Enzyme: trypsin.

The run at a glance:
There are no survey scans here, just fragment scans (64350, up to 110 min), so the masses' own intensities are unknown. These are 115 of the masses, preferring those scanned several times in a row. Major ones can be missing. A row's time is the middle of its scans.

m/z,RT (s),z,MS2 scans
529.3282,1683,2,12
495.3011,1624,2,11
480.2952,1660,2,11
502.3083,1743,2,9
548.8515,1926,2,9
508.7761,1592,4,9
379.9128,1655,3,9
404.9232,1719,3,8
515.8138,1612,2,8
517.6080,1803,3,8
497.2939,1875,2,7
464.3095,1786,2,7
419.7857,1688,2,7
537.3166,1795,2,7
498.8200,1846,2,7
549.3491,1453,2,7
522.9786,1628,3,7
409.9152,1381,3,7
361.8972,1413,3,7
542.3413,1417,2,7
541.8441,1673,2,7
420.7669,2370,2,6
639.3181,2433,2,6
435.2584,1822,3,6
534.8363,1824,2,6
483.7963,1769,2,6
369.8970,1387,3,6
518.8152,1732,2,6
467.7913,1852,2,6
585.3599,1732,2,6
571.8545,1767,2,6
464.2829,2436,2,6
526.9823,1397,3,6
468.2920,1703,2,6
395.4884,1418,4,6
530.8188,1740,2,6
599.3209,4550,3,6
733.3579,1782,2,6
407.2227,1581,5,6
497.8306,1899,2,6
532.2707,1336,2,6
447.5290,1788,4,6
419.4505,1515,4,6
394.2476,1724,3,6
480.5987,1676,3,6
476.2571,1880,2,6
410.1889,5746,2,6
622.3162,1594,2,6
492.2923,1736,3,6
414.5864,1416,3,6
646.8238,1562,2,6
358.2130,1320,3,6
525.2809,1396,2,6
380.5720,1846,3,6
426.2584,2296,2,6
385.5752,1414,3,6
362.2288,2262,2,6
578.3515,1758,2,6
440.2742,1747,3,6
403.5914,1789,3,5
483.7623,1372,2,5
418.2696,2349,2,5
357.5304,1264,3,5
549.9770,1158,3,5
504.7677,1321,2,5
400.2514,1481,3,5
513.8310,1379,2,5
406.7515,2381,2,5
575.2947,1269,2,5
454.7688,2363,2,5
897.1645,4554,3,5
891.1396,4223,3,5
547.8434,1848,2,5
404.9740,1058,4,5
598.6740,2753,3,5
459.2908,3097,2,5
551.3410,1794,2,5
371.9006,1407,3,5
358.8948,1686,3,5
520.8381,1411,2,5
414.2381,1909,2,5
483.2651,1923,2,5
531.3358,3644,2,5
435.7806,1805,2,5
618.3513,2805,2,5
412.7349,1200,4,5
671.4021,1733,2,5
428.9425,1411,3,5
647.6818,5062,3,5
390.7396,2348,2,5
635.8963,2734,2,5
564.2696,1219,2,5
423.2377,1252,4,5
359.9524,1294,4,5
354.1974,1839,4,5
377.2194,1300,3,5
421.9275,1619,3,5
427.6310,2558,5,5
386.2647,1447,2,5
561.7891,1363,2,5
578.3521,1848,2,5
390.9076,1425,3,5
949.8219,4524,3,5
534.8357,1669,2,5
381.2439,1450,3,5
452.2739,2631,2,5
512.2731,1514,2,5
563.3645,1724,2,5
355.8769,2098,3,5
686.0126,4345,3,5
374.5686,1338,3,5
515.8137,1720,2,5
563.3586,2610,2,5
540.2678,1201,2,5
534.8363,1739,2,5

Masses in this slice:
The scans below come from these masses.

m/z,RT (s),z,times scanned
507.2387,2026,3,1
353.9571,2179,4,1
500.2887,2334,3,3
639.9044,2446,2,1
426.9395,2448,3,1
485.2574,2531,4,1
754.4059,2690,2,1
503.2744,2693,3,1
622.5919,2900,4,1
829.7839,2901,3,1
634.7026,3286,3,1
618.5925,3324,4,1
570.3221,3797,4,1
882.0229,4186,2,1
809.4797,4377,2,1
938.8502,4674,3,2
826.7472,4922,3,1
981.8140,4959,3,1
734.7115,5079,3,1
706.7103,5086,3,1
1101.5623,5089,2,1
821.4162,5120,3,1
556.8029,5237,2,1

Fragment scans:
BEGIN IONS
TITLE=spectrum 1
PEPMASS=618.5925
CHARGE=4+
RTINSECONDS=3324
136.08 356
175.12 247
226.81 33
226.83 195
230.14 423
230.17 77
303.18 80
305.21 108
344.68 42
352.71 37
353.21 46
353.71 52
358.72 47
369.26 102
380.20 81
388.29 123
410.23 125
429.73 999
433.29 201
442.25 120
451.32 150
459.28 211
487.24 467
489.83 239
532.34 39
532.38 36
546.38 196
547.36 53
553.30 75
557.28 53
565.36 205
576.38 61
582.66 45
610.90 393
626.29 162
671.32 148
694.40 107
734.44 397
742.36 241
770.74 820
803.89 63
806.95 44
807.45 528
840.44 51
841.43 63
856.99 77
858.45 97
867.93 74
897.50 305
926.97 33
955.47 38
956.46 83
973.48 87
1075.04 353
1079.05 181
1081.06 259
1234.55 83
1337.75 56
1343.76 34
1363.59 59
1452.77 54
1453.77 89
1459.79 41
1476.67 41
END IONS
Peaks accounted for: 175.12 (y1), 459.28 (y3), 230.14 (y3^2), 344.68 (y5^2), 380.20 (y6^2), 858.45 (y7), 429.73 (y7^2), 973.48 (y8), 487.24 (y8^2), 626.29 (y10^2), 803.89 (y13^2), 867.93 (y14^2), 369.26 (b1^2), 433.29 (b2^2), 489.83 (b3^2), 546.38 (b4^2), 610.90 (b5^2), 807.45 (b8^2), 856.99 (b9^2), 442.25 (y3-NH3), 557.28 (y4-NH3), 671.32 (y5-NH3), 742.36 (y6-NH3), 840.44 (y7-H2O), 841.43 (y7-NH3), 955.47 (y8-H2O), 956.46 (y8-NH3), 1234.55 (y10-NH3), 1363.59 (y11-NH3), 1476.67 (y12-NH3), 136.08 (Imm-Y), 305.21 (intact tag)
Sequence: (+304.21)-K(+304.21)QLLEYDDVANDQRR [very strong, 99%]

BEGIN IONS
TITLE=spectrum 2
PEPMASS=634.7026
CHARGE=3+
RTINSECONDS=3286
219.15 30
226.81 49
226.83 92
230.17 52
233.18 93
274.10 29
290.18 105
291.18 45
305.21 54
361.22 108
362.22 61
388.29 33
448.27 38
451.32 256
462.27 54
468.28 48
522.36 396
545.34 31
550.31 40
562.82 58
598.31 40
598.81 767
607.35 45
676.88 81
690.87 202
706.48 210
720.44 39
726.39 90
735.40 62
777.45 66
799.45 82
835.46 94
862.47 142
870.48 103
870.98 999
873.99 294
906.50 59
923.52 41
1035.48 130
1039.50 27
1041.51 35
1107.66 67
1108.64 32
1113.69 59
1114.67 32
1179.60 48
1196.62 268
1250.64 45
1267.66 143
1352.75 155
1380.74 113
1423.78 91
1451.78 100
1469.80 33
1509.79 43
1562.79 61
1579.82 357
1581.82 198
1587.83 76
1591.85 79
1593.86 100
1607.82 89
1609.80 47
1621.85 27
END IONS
Peaks accounted for: 451.32 (y1), 522.36 (y2), 706.48 (y4), 468.28 (b1), 923.52 (b5), 462.27 (b5^2), 1196.62 (b8), 598.81 (b8^2), 1267.66 (b9), 1380.74 (b10), 690.87 (b10^2), 1451.78 (b11), 726.39 (b11^2), 607.35 (b2-NH3), 720.44 (b3-NH3), 777.45 (b4-NH3), 906.50 (b5-NH3), 1179.60 (b8-NH3), 1250.64 (b9-NH3), 1352.75 (a10), 1423.78 (a11), 274.10 (TGD internal), 305.21 (intact tag)
Sequence: (+304.21)-YRLGETGDAIAK(+304.21) [very strong, 99%]

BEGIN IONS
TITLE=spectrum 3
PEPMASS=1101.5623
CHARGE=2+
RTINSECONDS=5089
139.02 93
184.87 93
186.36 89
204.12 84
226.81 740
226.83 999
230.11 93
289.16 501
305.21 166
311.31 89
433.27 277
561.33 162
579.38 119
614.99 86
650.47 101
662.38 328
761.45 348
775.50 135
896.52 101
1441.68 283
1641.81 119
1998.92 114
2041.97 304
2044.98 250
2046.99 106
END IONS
Peaks accounted for: 289.16 (y2), 1441.68 (y12), 1641.81 (y14), 433.27 (b1), 561.33 (b2), 662.38 (b3), 761.45 (b4), 305.21 (intact tag)
Sequence: (+304.21)-QQTVYGPLMEYIADNR [strong, 90%]

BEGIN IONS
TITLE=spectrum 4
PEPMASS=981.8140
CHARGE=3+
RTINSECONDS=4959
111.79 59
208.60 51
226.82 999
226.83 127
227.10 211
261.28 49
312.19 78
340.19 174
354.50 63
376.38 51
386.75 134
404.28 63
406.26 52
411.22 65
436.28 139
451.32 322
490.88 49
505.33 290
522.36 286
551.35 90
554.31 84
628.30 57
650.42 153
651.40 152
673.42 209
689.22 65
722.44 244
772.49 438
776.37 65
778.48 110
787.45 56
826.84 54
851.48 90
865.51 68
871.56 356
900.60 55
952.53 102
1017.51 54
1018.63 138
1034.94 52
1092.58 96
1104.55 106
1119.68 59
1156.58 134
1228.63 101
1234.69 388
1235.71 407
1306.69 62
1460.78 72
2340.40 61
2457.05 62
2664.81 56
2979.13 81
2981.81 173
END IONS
Peaks accounted for: 776.37 (y6), 1017.51 (y8), 1104.55 (y9), 404.28 (b1), 551.35 (b2), 650.42 (b3), 778.48 (b4), 865.51 (b5)
Sequence: (+304.21)-VFVQSANGNEETQMSQIENMINR [strong, 90%]

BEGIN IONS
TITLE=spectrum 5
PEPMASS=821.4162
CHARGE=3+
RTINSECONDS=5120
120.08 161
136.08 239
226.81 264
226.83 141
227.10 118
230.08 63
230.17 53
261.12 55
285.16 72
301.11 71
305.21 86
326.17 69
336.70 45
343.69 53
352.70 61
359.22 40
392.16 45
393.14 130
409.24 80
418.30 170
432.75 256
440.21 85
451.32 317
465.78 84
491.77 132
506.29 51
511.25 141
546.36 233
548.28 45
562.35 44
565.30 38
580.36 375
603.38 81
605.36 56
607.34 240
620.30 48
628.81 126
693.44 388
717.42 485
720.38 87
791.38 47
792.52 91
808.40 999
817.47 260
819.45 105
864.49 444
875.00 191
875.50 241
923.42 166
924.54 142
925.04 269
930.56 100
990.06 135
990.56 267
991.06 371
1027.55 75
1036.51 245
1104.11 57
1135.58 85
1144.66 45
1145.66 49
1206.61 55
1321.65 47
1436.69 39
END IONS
Peaks accounted for: 548.28 (y4), 808.40 (y6), 923.42 (y7), 1036.51 (y8), 1135.58 (y9), 1206.61 (y10), 1321.65 (y11), 418.30 (b1), 546.36 (b2), 603.38 (b3), 717.42 (b4), 864.49 (b5), 1027.55 (b6), 791.38 (y6-NH3), 301.11 (NDA internal), 326.17 (IDP internal), 392.16 (PYM internal), 393.14 (YND internal), 120.08 (Imm-F), 136.08 (Imm-Y), 305.21 (intact tag)
Sequence: (+304.21)-LQGNFYNDAVIDPYMLER [very strong, 99%]
Probable second peptide in the scan: (+304.21)-SNTPILVDGK(+304.21)DVMPEVNAVLEK(+304.21) (4+), giving 451.32 (y1), 506.29 (b2), 580.36 (y2), 607.34 (b3), 693.44 (y3), 792.52 (y4), 817.47 (b5), 930.56 (b6), 1144.66 (b8)

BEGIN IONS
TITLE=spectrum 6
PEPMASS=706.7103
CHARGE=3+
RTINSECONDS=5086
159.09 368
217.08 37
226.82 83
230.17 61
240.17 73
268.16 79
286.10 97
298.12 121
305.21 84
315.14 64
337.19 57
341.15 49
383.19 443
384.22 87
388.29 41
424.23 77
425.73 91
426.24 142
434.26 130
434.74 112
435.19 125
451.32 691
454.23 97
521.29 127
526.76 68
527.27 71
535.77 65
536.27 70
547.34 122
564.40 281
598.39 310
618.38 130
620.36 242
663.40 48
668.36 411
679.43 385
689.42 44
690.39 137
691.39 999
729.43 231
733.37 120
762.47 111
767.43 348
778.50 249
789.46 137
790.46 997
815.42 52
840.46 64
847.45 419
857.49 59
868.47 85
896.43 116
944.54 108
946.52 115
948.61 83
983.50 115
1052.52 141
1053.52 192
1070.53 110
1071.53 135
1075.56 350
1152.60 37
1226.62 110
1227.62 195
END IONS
Peaks accounted for: 451.32 (y1), 598.39 (y2), 729.43 (y3), 857.49 (y4), 434.26 (b1), 547.34 (b2), 618.38 (b3), 847.45 (b5), 946.52 (b6), 1075.56 (b7), 840.46 (y4-NH3), 159.09 (Imm-W), 305.21 (intact tag)
Sequence: (+304.21)-ELANDVEWQMFK(+304.21) [very strong, 99%]
Probable second peptide in the scan: (+304.21)-FTDVTDSVGIVDLK(+304.21) (3+), giving 564.40 (y2), 668.36 (b3), 679.43 (y3), 767.43 (b4), 778.50 (y4), 868.47 (b5), 948.61 (y6), 983.50 (b6), 1070.53 (b7), 1226.62 (b9)

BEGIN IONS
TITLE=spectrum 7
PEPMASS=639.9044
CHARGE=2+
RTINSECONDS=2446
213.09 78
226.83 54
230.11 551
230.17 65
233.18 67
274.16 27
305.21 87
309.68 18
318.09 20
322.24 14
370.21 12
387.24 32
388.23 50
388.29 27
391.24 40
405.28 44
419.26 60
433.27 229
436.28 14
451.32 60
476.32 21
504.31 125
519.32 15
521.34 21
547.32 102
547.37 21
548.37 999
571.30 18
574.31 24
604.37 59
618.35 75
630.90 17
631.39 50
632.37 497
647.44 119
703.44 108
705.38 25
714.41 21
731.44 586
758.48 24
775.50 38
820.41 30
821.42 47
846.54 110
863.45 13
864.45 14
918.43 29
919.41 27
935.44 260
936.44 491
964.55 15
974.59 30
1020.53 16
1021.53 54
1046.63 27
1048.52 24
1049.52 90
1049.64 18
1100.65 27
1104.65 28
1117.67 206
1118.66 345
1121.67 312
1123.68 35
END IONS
Peaks accounted for: -
Sequence: unknown

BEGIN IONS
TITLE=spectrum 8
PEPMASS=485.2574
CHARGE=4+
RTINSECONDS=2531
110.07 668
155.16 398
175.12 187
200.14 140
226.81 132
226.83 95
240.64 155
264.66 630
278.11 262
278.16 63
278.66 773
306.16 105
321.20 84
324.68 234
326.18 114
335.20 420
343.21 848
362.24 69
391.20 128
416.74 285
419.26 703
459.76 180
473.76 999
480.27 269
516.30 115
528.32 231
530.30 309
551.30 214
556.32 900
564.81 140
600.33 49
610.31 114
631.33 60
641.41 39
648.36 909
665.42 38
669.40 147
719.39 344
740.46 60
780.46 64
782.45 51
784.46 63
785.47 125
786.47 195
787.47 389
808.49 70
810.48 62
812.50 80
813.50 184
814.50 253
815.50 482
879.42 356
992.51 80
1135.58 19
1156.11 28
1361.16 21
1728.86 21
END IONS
Peaks accounted for: 175.12 (y1), 343.21 (y3), 480.27 (y4), 240.64 (y4^2), 551.30 (y5), 648.36 (y6), 324.68 (y6^2), 719.39 (y7), 879.42 (y8), 992.51 (y9), 362.24 (b1), 419.26 (b2), 556.32 (b3), 278.66 (b3^2), 669.40 (b4), 335.20 (b4^2), 416.74 (b5^2), 473.76 (b6^2), 530.30 (b7^2), 610.31 (b8^2), 326.18 (y3-NH3), 631.33 (y6-NH3), 528.32 (a3), 641.41 (a4), 278.11 (YN internal), 306.16 (PAH internal), 391.20 (IYN internal), 110.07 (Imm-H)
Sequence: (+304.21)-GGHIYNIC(+57.02)APAHPAR [very strong, 99%]

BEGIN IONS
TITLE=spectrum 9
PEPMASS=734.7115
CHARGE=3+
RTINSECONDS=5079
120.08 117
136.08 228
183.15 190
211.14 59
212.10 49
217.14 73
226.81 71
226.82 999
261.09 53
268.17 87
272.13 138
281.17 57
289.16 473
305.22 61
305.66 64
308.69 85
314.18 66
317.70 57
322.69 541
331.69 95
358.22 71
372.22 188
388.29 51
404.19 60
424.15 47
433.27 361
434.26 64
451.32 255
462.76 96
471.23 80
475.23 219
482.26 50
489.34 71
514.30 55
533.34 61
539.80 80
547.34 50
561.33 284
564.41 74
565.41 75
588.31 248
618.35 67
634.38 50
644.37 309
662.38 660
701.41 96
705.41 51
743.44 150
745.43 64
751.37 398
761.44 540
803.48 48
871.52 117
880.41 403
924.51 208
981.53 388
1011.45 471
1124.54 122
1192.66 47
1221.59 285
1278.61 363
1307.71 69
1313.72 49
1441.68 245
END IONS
Same neutral mass as scan 3, at another charge and at about the same time. Recurring here: that scan's b1, b2, b3, b4, y2 and y12.
Peaks accounted for: 289.16 (y2), 404.19 (y3), 475.23 (y4), 588.31 (y5), 751.37 (y6), 880.41 (y7), 1011.45 (y8), 1124.54 (y9), 1221.59 (y10), 1278.61 (y11), 1441.68 (y12), 433.27 (b1), 561.33 (b2), 662.38 (b3), 761.44 (b4), 924.51 (b5), 981.53 (b6), 272.13 (y2-NH3), 644.37 (b3-H2O), 743.44 (b4-H2O), 533.34 (a2), 634.38 (a3), 183.15 (PL-CO internal), 211.14 (PL internal), 261.09 (ME internal), 268.17 (GPL internal), 424.15 (MEY internal), 471.23 (PLME internal), 136.08 (Imm-Y), 305.22 (intact tag)
Sequence: (+304.21)-QQTVYGPLMEYIADNR [very strong, 99%]

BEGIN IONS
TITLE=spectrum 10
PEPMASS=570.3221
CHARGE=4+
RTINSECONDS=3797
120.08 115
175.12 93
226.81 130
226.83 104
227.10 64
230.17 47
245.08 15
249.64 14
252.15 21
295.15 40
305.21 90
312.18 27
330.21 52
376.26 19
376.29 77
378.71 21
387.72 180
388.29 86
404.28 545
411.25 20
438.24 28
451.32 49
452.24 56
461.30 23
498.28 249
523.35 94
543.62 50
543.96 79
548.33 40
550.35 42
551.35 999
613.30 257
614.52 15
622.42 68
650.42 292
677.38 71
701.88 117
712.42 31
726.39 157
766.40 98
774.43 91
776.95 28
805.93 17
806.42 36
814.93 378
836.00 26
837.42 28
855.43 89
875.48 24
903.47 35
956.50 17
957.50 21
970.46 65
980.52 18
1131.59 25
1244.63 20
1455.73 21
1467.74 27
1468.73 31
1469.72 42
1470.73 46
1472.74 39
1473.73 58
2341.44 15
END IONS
Peaks accounted for: 175.12 (y1), 312.18 (y2), 411.25 (y3), 498.28 (y4), 249.64 (y4^2), 613.30 (y5), 726.39 (y6), 855.43 (y7), 970.46 (y8), 701.88 (y9^2), 766.40 (y10^2), 814.93 (y11^2), 543.62 (y11^3), 404.28 (b1), 551.35 (b2), 650.42 (b3), 712.42 (b7^2), 776.95 (b8^2), 295.15 (y2-NH3), 837.42 (y7-H2O), 805.93 (y11-H2O^2), 806.42 (y11-NH3^2), 376.29 (a1), 523.35 (a2), 622.42 (a3), 227.10 (PE internal), 245.08 (DE internal), 548.33 (K(+304.21)D internal), 677.38 (EK(+304.21)D internal), 774.43 (PEK(+304.21)D internal), 903.47 (PEK(+304.21)DE internal), 120.08 (Imm-F), 305.21 (intact tag), 543.96 (y11^3 isotope)
Sequence: (+304.21)-VFVPEK(+304.21)DELDSVHR [very strong, 99%]

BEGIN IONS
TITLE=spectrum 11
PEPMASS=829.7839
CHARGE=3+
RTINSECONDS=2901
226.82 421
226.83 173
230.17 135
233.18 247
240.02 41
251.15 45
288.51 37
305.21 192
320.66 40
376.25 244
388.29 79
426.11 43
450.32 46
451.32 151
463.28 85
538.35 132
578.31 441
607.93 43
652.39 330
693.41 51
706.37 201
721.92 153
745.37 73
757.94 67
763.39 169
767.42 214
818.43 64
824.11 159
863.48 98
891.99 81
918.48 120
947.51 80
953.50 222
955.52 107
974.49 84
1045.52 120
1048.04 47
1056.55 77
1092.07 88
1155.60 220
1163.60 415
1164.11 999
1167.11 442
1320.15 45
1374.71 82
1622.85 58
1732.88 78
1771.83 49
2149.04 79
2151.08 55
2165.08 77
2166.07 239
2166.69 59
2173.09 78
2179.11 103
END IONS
Peaks accounted for: 451.32 (y1), 538.35 (y2), 652.39 (y3), 767.42 (y4), 953.50 (y5), 693.41 (y6^2), 721.92 (y7^2), 955.52 (y12^2), 1056.55 (y14^2), 376.25 (b1), 463.28 (b2), 578.31 (b3), 706.37 (b4), 763.39 (b5), 974.49 (b7), 1045.52 (b8), 918.48 (b12^2), 1048.04 (y14-NH3^2), 745.37 (b5-H2O), 824.11 (prec-NH3^3), 305.21 (intact tag)
Sequence: (+304.21)-ASDQGPNAGK(+304.21)WDNSK(+304.21) [very strong, 99%]

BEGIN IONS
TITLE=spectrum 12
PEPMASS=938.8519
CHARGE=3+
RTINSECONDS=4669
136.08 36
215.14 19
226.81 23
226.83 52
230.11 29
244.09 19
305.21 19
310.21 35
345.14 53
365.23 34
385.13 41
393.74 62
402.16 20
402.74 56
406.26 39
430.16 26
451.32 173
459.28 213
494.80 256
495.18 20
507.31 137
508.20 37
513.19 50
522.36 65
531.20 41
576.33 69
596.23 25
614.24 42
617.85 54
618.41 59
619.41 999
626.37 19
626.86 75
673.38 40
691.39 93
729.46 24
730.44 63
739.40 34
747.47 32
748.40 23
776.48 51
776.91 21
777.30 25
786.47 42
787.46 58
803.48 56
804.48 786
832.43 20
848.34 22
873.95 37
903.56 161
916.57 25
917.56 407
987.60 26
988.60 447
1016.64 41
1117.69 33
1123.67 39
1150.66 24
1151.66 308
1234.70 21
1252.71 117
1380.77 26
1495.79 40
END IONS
Peaks accounted for: -
Sequence: no reliable match

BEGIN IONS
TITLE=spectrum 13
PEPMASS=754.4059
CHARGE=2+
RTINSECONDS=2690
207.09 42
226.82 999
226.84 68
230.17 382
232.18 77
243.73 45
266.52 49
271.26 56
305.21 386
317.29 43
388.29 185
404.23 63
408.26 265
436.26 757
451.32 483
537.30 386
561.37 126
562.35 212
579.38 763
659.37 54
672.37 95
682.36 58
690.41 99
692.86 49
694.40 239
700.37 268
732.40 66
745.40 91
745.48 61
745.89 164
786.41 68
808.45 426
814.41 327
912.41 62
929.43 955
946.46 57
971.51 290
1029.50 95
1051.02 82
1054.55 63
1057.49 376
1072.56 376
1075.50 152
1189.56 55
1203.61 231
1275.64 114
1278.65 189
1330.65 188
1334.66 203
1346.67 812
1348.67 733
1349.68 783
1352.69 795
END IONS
Peaks accounted for: 451.32 (y1), 579.38 (y2), 694.40 (y3), 808.45 (y4), 971.51 (y5), 1072.56 (y6), 436.26 (b1), 537.30 (b2), 700.37 (b3), 814.41 (b4), 929.43 (b5), 1057.49 (b6), 561.37 (y2-H2O), 562.35 (y2-NH3), 1054.55 (y6-H2O), 682.36 (b3-H2O), 912.41 (b5-NH3), 408.26 (a1), 672.37 (a3), 786.41 (a4), 1029.50 (a6), 745.40 (prec-H2O^2), 745.89 (prec-NH3^2), 305.21 (intact tag)
Sequence: (+304.21)-MTYNDQK(+304.21) [very strong, 99%]

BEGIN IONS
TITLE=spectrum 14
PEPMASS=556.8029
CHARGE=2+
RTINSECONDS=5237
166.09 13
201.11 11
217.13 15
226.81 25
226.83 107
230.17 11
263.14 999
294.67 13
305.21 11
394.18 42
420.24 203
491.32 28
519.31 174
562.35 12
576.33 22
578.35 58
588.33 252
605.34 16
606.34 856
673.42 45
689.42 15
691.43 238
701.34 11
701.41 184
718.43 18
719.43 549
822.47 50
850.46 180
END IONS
Peaks accounted for: 166.09 (y1), 263.14 (y2), 394.18 (y3), 420.24 (b1), 519.31 (b2), 606.34 (b3), 719.43 (b4), 850.46 (b5), 588.33 (b3-H2O), 701.41 (b4-H2O), 491.32 (a2), 578.35 (a3), 691.43 (a4), 822.47 (a5), 305.21 (intact tag)
Sequence: (+304.21)-DVSIMPF [very strong, 99%]

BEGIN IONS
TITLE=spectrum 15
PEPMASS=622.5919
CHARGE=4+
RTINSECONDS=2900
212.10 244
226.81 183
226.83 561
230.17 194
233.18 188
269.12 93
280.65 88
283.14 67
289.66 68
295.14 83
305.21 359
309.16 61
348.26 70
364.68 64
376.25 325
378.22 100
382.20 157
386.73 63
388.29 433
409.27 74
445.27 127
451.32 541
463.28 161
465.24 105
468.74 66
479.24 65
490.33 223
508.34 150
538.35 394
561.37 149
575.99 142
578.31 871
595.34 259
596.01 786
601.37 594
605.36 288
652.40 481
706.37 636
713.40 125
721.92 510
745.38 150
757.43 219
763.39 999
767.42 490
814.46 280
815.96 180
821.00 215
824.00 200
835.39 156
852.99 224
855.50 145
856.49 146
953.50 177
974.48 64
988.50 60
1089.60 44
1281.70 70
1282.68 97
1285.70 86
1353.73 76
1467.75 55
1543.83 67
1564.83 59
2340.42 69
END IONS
Same neutral mass as scan 11, in a different charge state and at about the same time. Shared peaks include scan 11's b5, b7, y1, y2, y3, y4, y5 and y7^2.
Peaks accounted for: 451.32 (y1), 538.35 (y2), 652.40 (y3), 767.42 (y4), 953.50 (y5), 721.92 (y7^2), 757.43 (y8^2), 814.46 (y9^2), 376.25 (b1), 463.28 (b2), 578.31 (b3), 706.37 (b4), 763.39 (b5), 974.48 (b7), 468.74 (y5-NH3^2), 713.40 (y7-NH3^2), 445.27 (b2-H2O), 745.38 (b5-H2O), 348.26 (a1), 212.10 (PN internal), 269.12 (GPN internal), 283.14 (QGP internal), 490.33 (GK(+304.21) internal), 561.37 (AGK(+304.21) internal), 305.21 (intact tag)
Sequence: (+304.21)-ASDQGPNAGK(+304.21)WDNSK(+304.21) [very strong, 99%]

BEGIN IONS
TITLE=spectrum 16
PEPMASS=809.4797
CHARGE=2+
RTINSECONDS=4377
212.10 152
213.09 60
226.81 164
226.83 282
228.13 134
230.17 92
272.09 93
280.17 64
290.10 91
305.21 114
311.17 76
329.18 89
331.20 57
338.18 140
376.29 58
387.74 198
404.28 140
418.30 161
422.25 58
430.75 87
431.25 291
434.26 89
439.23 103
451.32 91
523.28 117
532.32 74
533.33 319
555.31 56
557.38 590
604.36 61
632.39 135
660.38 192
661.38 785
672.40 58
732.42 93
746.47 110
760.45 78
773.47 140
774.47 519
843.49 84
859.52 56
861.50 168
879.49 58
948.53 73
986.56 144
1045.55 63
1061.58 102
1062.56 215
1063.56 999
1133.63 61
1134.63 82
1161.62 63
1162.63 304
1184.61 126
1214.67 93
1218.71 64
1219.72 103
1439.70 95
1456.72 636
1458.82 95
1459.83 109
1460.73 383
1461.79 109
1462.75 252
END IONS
Peaks accounted for: 557.38 (y5), 672.40 (y6), 986.56 (y9), 1214.67 (y11), 404.28 (b1), 632.39 (b3), 760.45 (b4), 859.52 (b5), 1061.58 (b7), 376.29 (a1), 305.21 (intact tag)
Sequence: (+304.21)-VLDQVSN(+0.98)GVLIR [moderate, 65%]; else another sequence or form [very weak, 35%]

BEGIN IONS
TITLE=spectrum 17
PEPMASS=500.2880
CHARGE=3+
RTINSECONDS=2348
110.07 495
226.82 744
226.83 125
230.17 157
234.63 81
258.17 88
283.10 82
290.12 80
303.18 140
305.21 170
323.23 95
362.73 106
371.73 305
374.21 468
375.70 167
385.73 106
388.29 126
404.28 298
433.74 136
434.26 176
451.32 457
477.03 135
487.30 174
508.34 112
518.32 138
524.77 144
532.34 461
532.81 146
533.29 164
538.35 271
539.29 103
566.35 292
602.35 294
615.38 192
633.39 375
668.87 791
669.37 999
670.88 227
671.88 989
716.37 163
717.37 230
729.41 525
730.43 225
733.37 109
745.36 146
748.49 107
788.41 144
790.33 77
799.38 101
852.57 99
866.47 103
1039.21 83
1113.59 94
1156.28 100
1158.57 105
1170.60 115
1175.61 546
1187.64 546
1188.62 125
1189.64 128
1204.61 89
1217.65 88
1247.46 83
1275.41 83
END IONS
Peaks accounted for: 451.32 (y1), 566.35 (y2), 729.41 (y3), 866.47 (y4), 433.74 (y4^2), 404.28 (b1), 532.34 (b2), 633.39 (b3), 385.73 (b4^2), 524.77 (b6^2), 539.29 (y6-H2O^2), 615.38 (b3-H2O), 110.07 (Imm-H), 305.21 (intact tag)
Sequence: (+304.21)-VQTHYDK(+304.21) [very strong, 99%]

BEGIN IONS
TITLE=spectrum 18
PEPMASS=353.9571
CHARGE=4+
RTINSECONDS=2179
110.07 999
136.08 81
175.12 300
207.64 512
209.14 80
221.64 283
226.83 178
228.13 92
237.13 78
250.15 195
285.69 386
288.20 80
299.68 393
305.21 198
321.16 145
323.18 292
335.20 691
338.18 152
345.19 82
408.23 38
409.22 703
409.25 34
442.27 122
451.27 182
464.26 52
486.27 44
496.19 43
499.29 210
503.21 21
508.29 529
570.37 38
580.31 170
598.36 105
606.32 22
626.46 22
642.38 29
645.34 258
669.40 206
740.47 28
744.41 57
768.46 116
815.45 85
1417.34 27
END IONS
Peaks accounted for: 175.12 (y1), 338.18 (y2), 409.22 (y3), 508.29 (y4), 645.34 (y5), 323.18 (y5^2), 744.41 (y6), 815.45 (y7), 408.23 (y7^2), 486.27 (y9^2), 442.27 (b1), 221.64 (b1^2), 499.29 (b2), 250.15 (b2^2), 598.36 (b3), 299.68 (b3^2), 669.40 (b4), 335.20 (b4^2), 768.46 (b5), 321.16 (y2-NH3), 570.37 (a3), 740.47 (a5), 209.14 (VH-CO internal), 228.13 (GVA internal), 237.13 (VH internal), 110.07 (Imm-H), 136.08 (Imm-Y), 305.21 (intact tag)
Sequence: (+304.21)-HGVAVHVAYR [very strong, 99%]

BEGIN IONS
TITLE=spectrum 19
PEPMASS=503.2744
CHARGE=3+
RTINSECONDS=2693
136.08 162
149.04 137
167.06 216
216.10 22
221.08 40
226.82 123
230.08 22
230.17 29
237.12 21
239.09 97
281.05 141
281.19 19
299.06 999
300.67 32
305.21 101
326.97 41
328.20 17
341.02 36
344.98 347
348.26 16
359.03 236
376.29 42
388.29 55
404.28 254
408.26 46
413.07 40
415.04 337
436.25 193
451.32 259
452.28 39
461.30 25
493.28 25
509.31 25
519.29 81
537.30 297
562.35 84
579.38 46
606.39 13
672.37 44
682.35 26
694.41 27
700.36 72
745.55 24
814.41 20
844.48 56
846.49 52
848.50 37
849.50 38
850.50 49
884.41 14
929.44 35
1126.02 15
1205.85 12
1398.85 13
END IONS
Same neutral mass as scan 13, in a different charge state and at about the same time. The peaks in common include that scan's b1, b2, b3, b4, b5, y1, y2 and y3.
Peaks accounted for: 451.32 (y1), 579.38 (y2), 694.41 (y3), 436.25 (b1), 537.30 (b2), 700.36 (b3), 814.41 (b4), 929.44 (b5), 562.35 (y2-NH3), 519.29 (b2-H2O), 682.35 (b3-H2O), 408.26 (a1), 509.31 (a2), 672.37 (a3), 136.08 (Imm-Y), 305.21 (intact tag)
Sequence: (+304.21)-MTYNDQK(+304.21) [very strong, 99%]

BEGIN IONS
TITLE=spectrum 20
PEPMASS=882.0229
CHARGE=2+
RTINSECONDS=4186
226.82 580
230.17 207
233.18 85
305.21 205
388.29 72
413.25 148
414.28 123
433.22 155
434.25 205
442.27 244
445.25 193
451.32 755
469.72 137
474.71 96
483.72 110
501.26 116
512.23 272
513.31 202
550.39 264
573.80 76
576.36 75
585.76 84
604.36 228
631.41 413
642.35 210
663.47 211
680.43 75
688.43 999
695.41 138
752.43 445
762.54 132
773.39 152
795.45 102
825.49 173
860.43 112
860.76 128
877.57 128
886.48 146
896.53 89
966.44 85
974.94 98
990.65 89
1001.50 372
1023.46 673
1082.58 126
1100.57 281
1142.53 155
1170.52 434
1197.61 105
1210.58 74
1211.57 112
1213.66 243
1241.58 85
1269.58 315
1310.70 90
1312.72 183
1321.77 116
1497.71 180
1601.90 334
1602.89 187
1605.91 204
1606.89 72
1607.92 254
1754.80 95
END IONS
Peaks accounted for: 451.32 (y1), 550.39 (y2), 663.47 (y3), 762.54 (y4), 877.57 (y5), 990.65 (y6), 1321.77 (y9), 442.27 (b1), 513.31 (b2), 642.35 (b3), 773.39 (b4), 886.48 (b5), 1001.50 (b6), 501.26 (b6^2), 1100.57 (b7), 1213.66 (b8), 1312.72 (b9), 414.28 (a1), 305.21 (intact tag)
Sequence: (+304.21)-HAEMLDVIVK(+304.21) [very strong, 99%]

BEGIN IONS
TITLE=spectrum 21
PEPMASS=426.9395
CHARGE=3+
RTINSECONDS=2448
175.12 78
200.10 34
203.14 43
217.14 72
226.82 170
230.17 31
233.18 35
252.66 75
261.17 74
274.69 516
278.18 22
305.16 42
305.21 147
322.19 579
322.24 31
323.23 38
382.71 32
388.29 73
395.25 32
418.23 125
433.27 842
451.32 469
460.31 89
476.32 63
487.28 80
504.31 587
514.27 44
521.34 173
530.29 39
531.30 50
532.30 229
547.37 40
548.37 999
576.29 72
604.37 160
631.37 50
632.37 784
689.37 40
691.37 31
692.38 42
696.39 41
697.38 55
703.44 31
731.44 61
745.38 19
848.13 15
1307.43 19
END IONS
Peaks accounted for: 451.32 (y1), 548.37 (y2), 274.69 (y2^2), 504.31 (b2), 632.37 (b4), 731.44 (b5), 487.28 (b2-NH3), 476.32 (a2), 604.37 (a4), 703.44 (a5), 305.21 (intact tag)
Sequence: (+304.21)-AQGAVPK(+304.21) [weak, 40%]; else (+304.21)-QAGAVPK(+304.21) [very weak, 15%]; else another sequence or form [weak, 45%]
These differ by one swap of neighbours.

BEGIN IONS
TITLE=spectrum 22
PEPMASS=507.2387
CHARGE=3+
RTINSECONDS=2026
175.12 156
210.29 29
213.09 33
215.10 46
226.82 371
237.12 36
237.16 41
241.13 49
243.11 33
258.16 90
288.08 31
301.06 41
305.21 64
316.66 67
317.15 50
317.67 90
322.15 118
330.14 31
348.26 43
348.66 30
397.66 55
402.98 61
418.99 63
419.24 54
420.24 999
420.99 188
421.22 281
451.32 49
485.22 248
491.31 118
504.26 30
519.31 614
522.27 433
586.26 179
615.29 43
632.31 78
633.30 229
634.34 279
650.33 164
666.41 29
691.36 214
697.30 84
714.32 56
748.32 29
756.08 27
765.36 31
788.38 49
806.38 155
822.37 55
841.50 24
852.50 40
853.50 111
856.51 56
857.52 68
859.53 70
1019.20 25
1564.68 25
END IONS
Peaks accounted for: 175.12 (y1), 322.15 (y2), 485.22 (y3), 243.11 (y3^2), 586.26 (y4), 714.32 (y5), 420.24 (b1), 519.31 (b2), 634.34 (b3), 691.36 (b4), 806.38 (b5), 258.16 (y2-CH4SO), 421.22 (y3-CH4SO), 522.27 (y4-CH4SO), 650.33 (y5-CH4SO), 697.30 (y5-NH3), 348.66 (y5-H2O^2), 765.36 (y6-CH4SO), 822.37 (y7-CH4SO), 788.38 (b5-H2O), 491.31 (a2), 215.10 (VD internal), 288.08 (DGD internal), 305.21 (intact tag)
Sequence: (+304.21)-DVDGDQTYM(+15.99)R [very strong, 99%]

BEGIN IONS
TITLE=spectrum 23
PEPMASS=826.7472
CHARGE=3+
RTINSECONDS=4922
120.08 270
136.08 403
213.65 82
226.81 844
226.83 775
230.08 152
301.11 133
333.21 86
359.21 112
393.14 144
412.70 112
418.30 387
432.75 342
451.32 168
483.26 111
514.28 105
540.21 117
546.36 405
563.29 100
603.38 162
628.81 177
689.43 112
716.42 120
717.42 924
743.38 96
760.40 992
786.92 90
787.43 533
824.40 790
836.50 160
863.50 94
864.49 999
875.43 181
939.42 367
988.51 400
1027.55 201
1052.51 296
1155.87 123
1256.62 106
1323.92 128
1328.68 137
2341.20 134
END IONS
Against scan 5, the neutral mass is about 15.99 Da heavier. Shared peaks include that scan's b1, b2, b3, b4, b5 and b6. Shifted by that mass: that scan's y6 to 824.40, y7 to 939.42, y8 to 1052.51.
Peaks accounted for: 824.40 (y6), 412.70 (y6^2), 939.42 (y7), 1052.51 (y8), 418.30 (b1), 546.36 (b2), 603.38 (b3), 717.42 (b4), 864.49 (b5), 1027.55 (b6), 1256.62 (b8), 760.40 (y6-CH4SO), 875.43 (y7-CH4SO), 988.51 (y8-CH4SO), 689.43 (a4), 836.50 (a5), 230.08 (ND internal), 301.11 (NDA internal), 393.14 (YND internal), 540.21 (FYND internal), 120.08 (Imm-F), 136.08 (Imm-Y)
Sequence: (+304.21)-LQGNFYNDAVIDPYM(+15.99)LER [very strong, 99%]

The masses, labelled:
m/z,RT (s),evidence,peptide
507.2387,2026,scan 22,(+304.21)-DVDGDQTYM(+15.99)R
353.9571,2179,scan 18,(+304.21)-HGVAVHVAYR
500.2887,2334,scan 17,(+304.21)-VQTHYDK(+304.21)
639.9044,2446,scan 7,no label
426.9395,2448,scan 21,(+304.21)-AQGAVPK(+304.21) (only a guess)
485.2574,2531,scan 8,(+304.21)-GGHIYNIC(+57.02)APAHPAR
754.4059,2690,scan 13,(+304.21)-MTYNDQK(+304.21)
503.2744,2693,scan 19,(+304.21)-MTYNDQK(+304.21)
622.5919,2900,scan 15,(+304.21)-ASDQGPNAGK(+304.21)WDNSK(+304.21)
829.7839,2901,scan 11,(+304.21)-ASDQGPNAGK(+304.21)WDNSK(+304.21)
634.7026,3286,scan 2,(+304.21)-YRLGETGDAIAK(+304.21)
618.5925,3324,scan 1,(+304.21)-K(+304.21)QLLEYDDVANDQRR
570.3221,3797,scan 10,(+304.21)-VFVPEK(+304.21)DELDSVHR
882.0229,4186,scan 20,(+304.21)-HAEMLDVIVK(+304.21)
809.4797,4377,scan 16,(+304.21)-VLDQVSN(+0.98)GVLIR (uncertain)
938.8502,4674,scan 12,no label
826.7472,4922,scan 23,(+304.21)-LQGNFYNDAVIDPYM(+15.99)LER
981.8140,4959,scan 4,(+304.21)-VFVQSANGNEETQMSQIENMINR
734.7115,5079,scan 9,(+304.21)-QQTVYGPLMEYIADNR
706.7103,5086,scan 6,(+304.21)-ELANDVEWQMFK(+304.21)
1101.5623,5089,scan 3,(+304.21)-QQTVYGPLMEYIADNR
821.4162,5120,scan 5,(+304.21)-LQGNFYNDAVIDPYMLER
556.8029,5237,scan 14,(+304.21)-DVSIMPF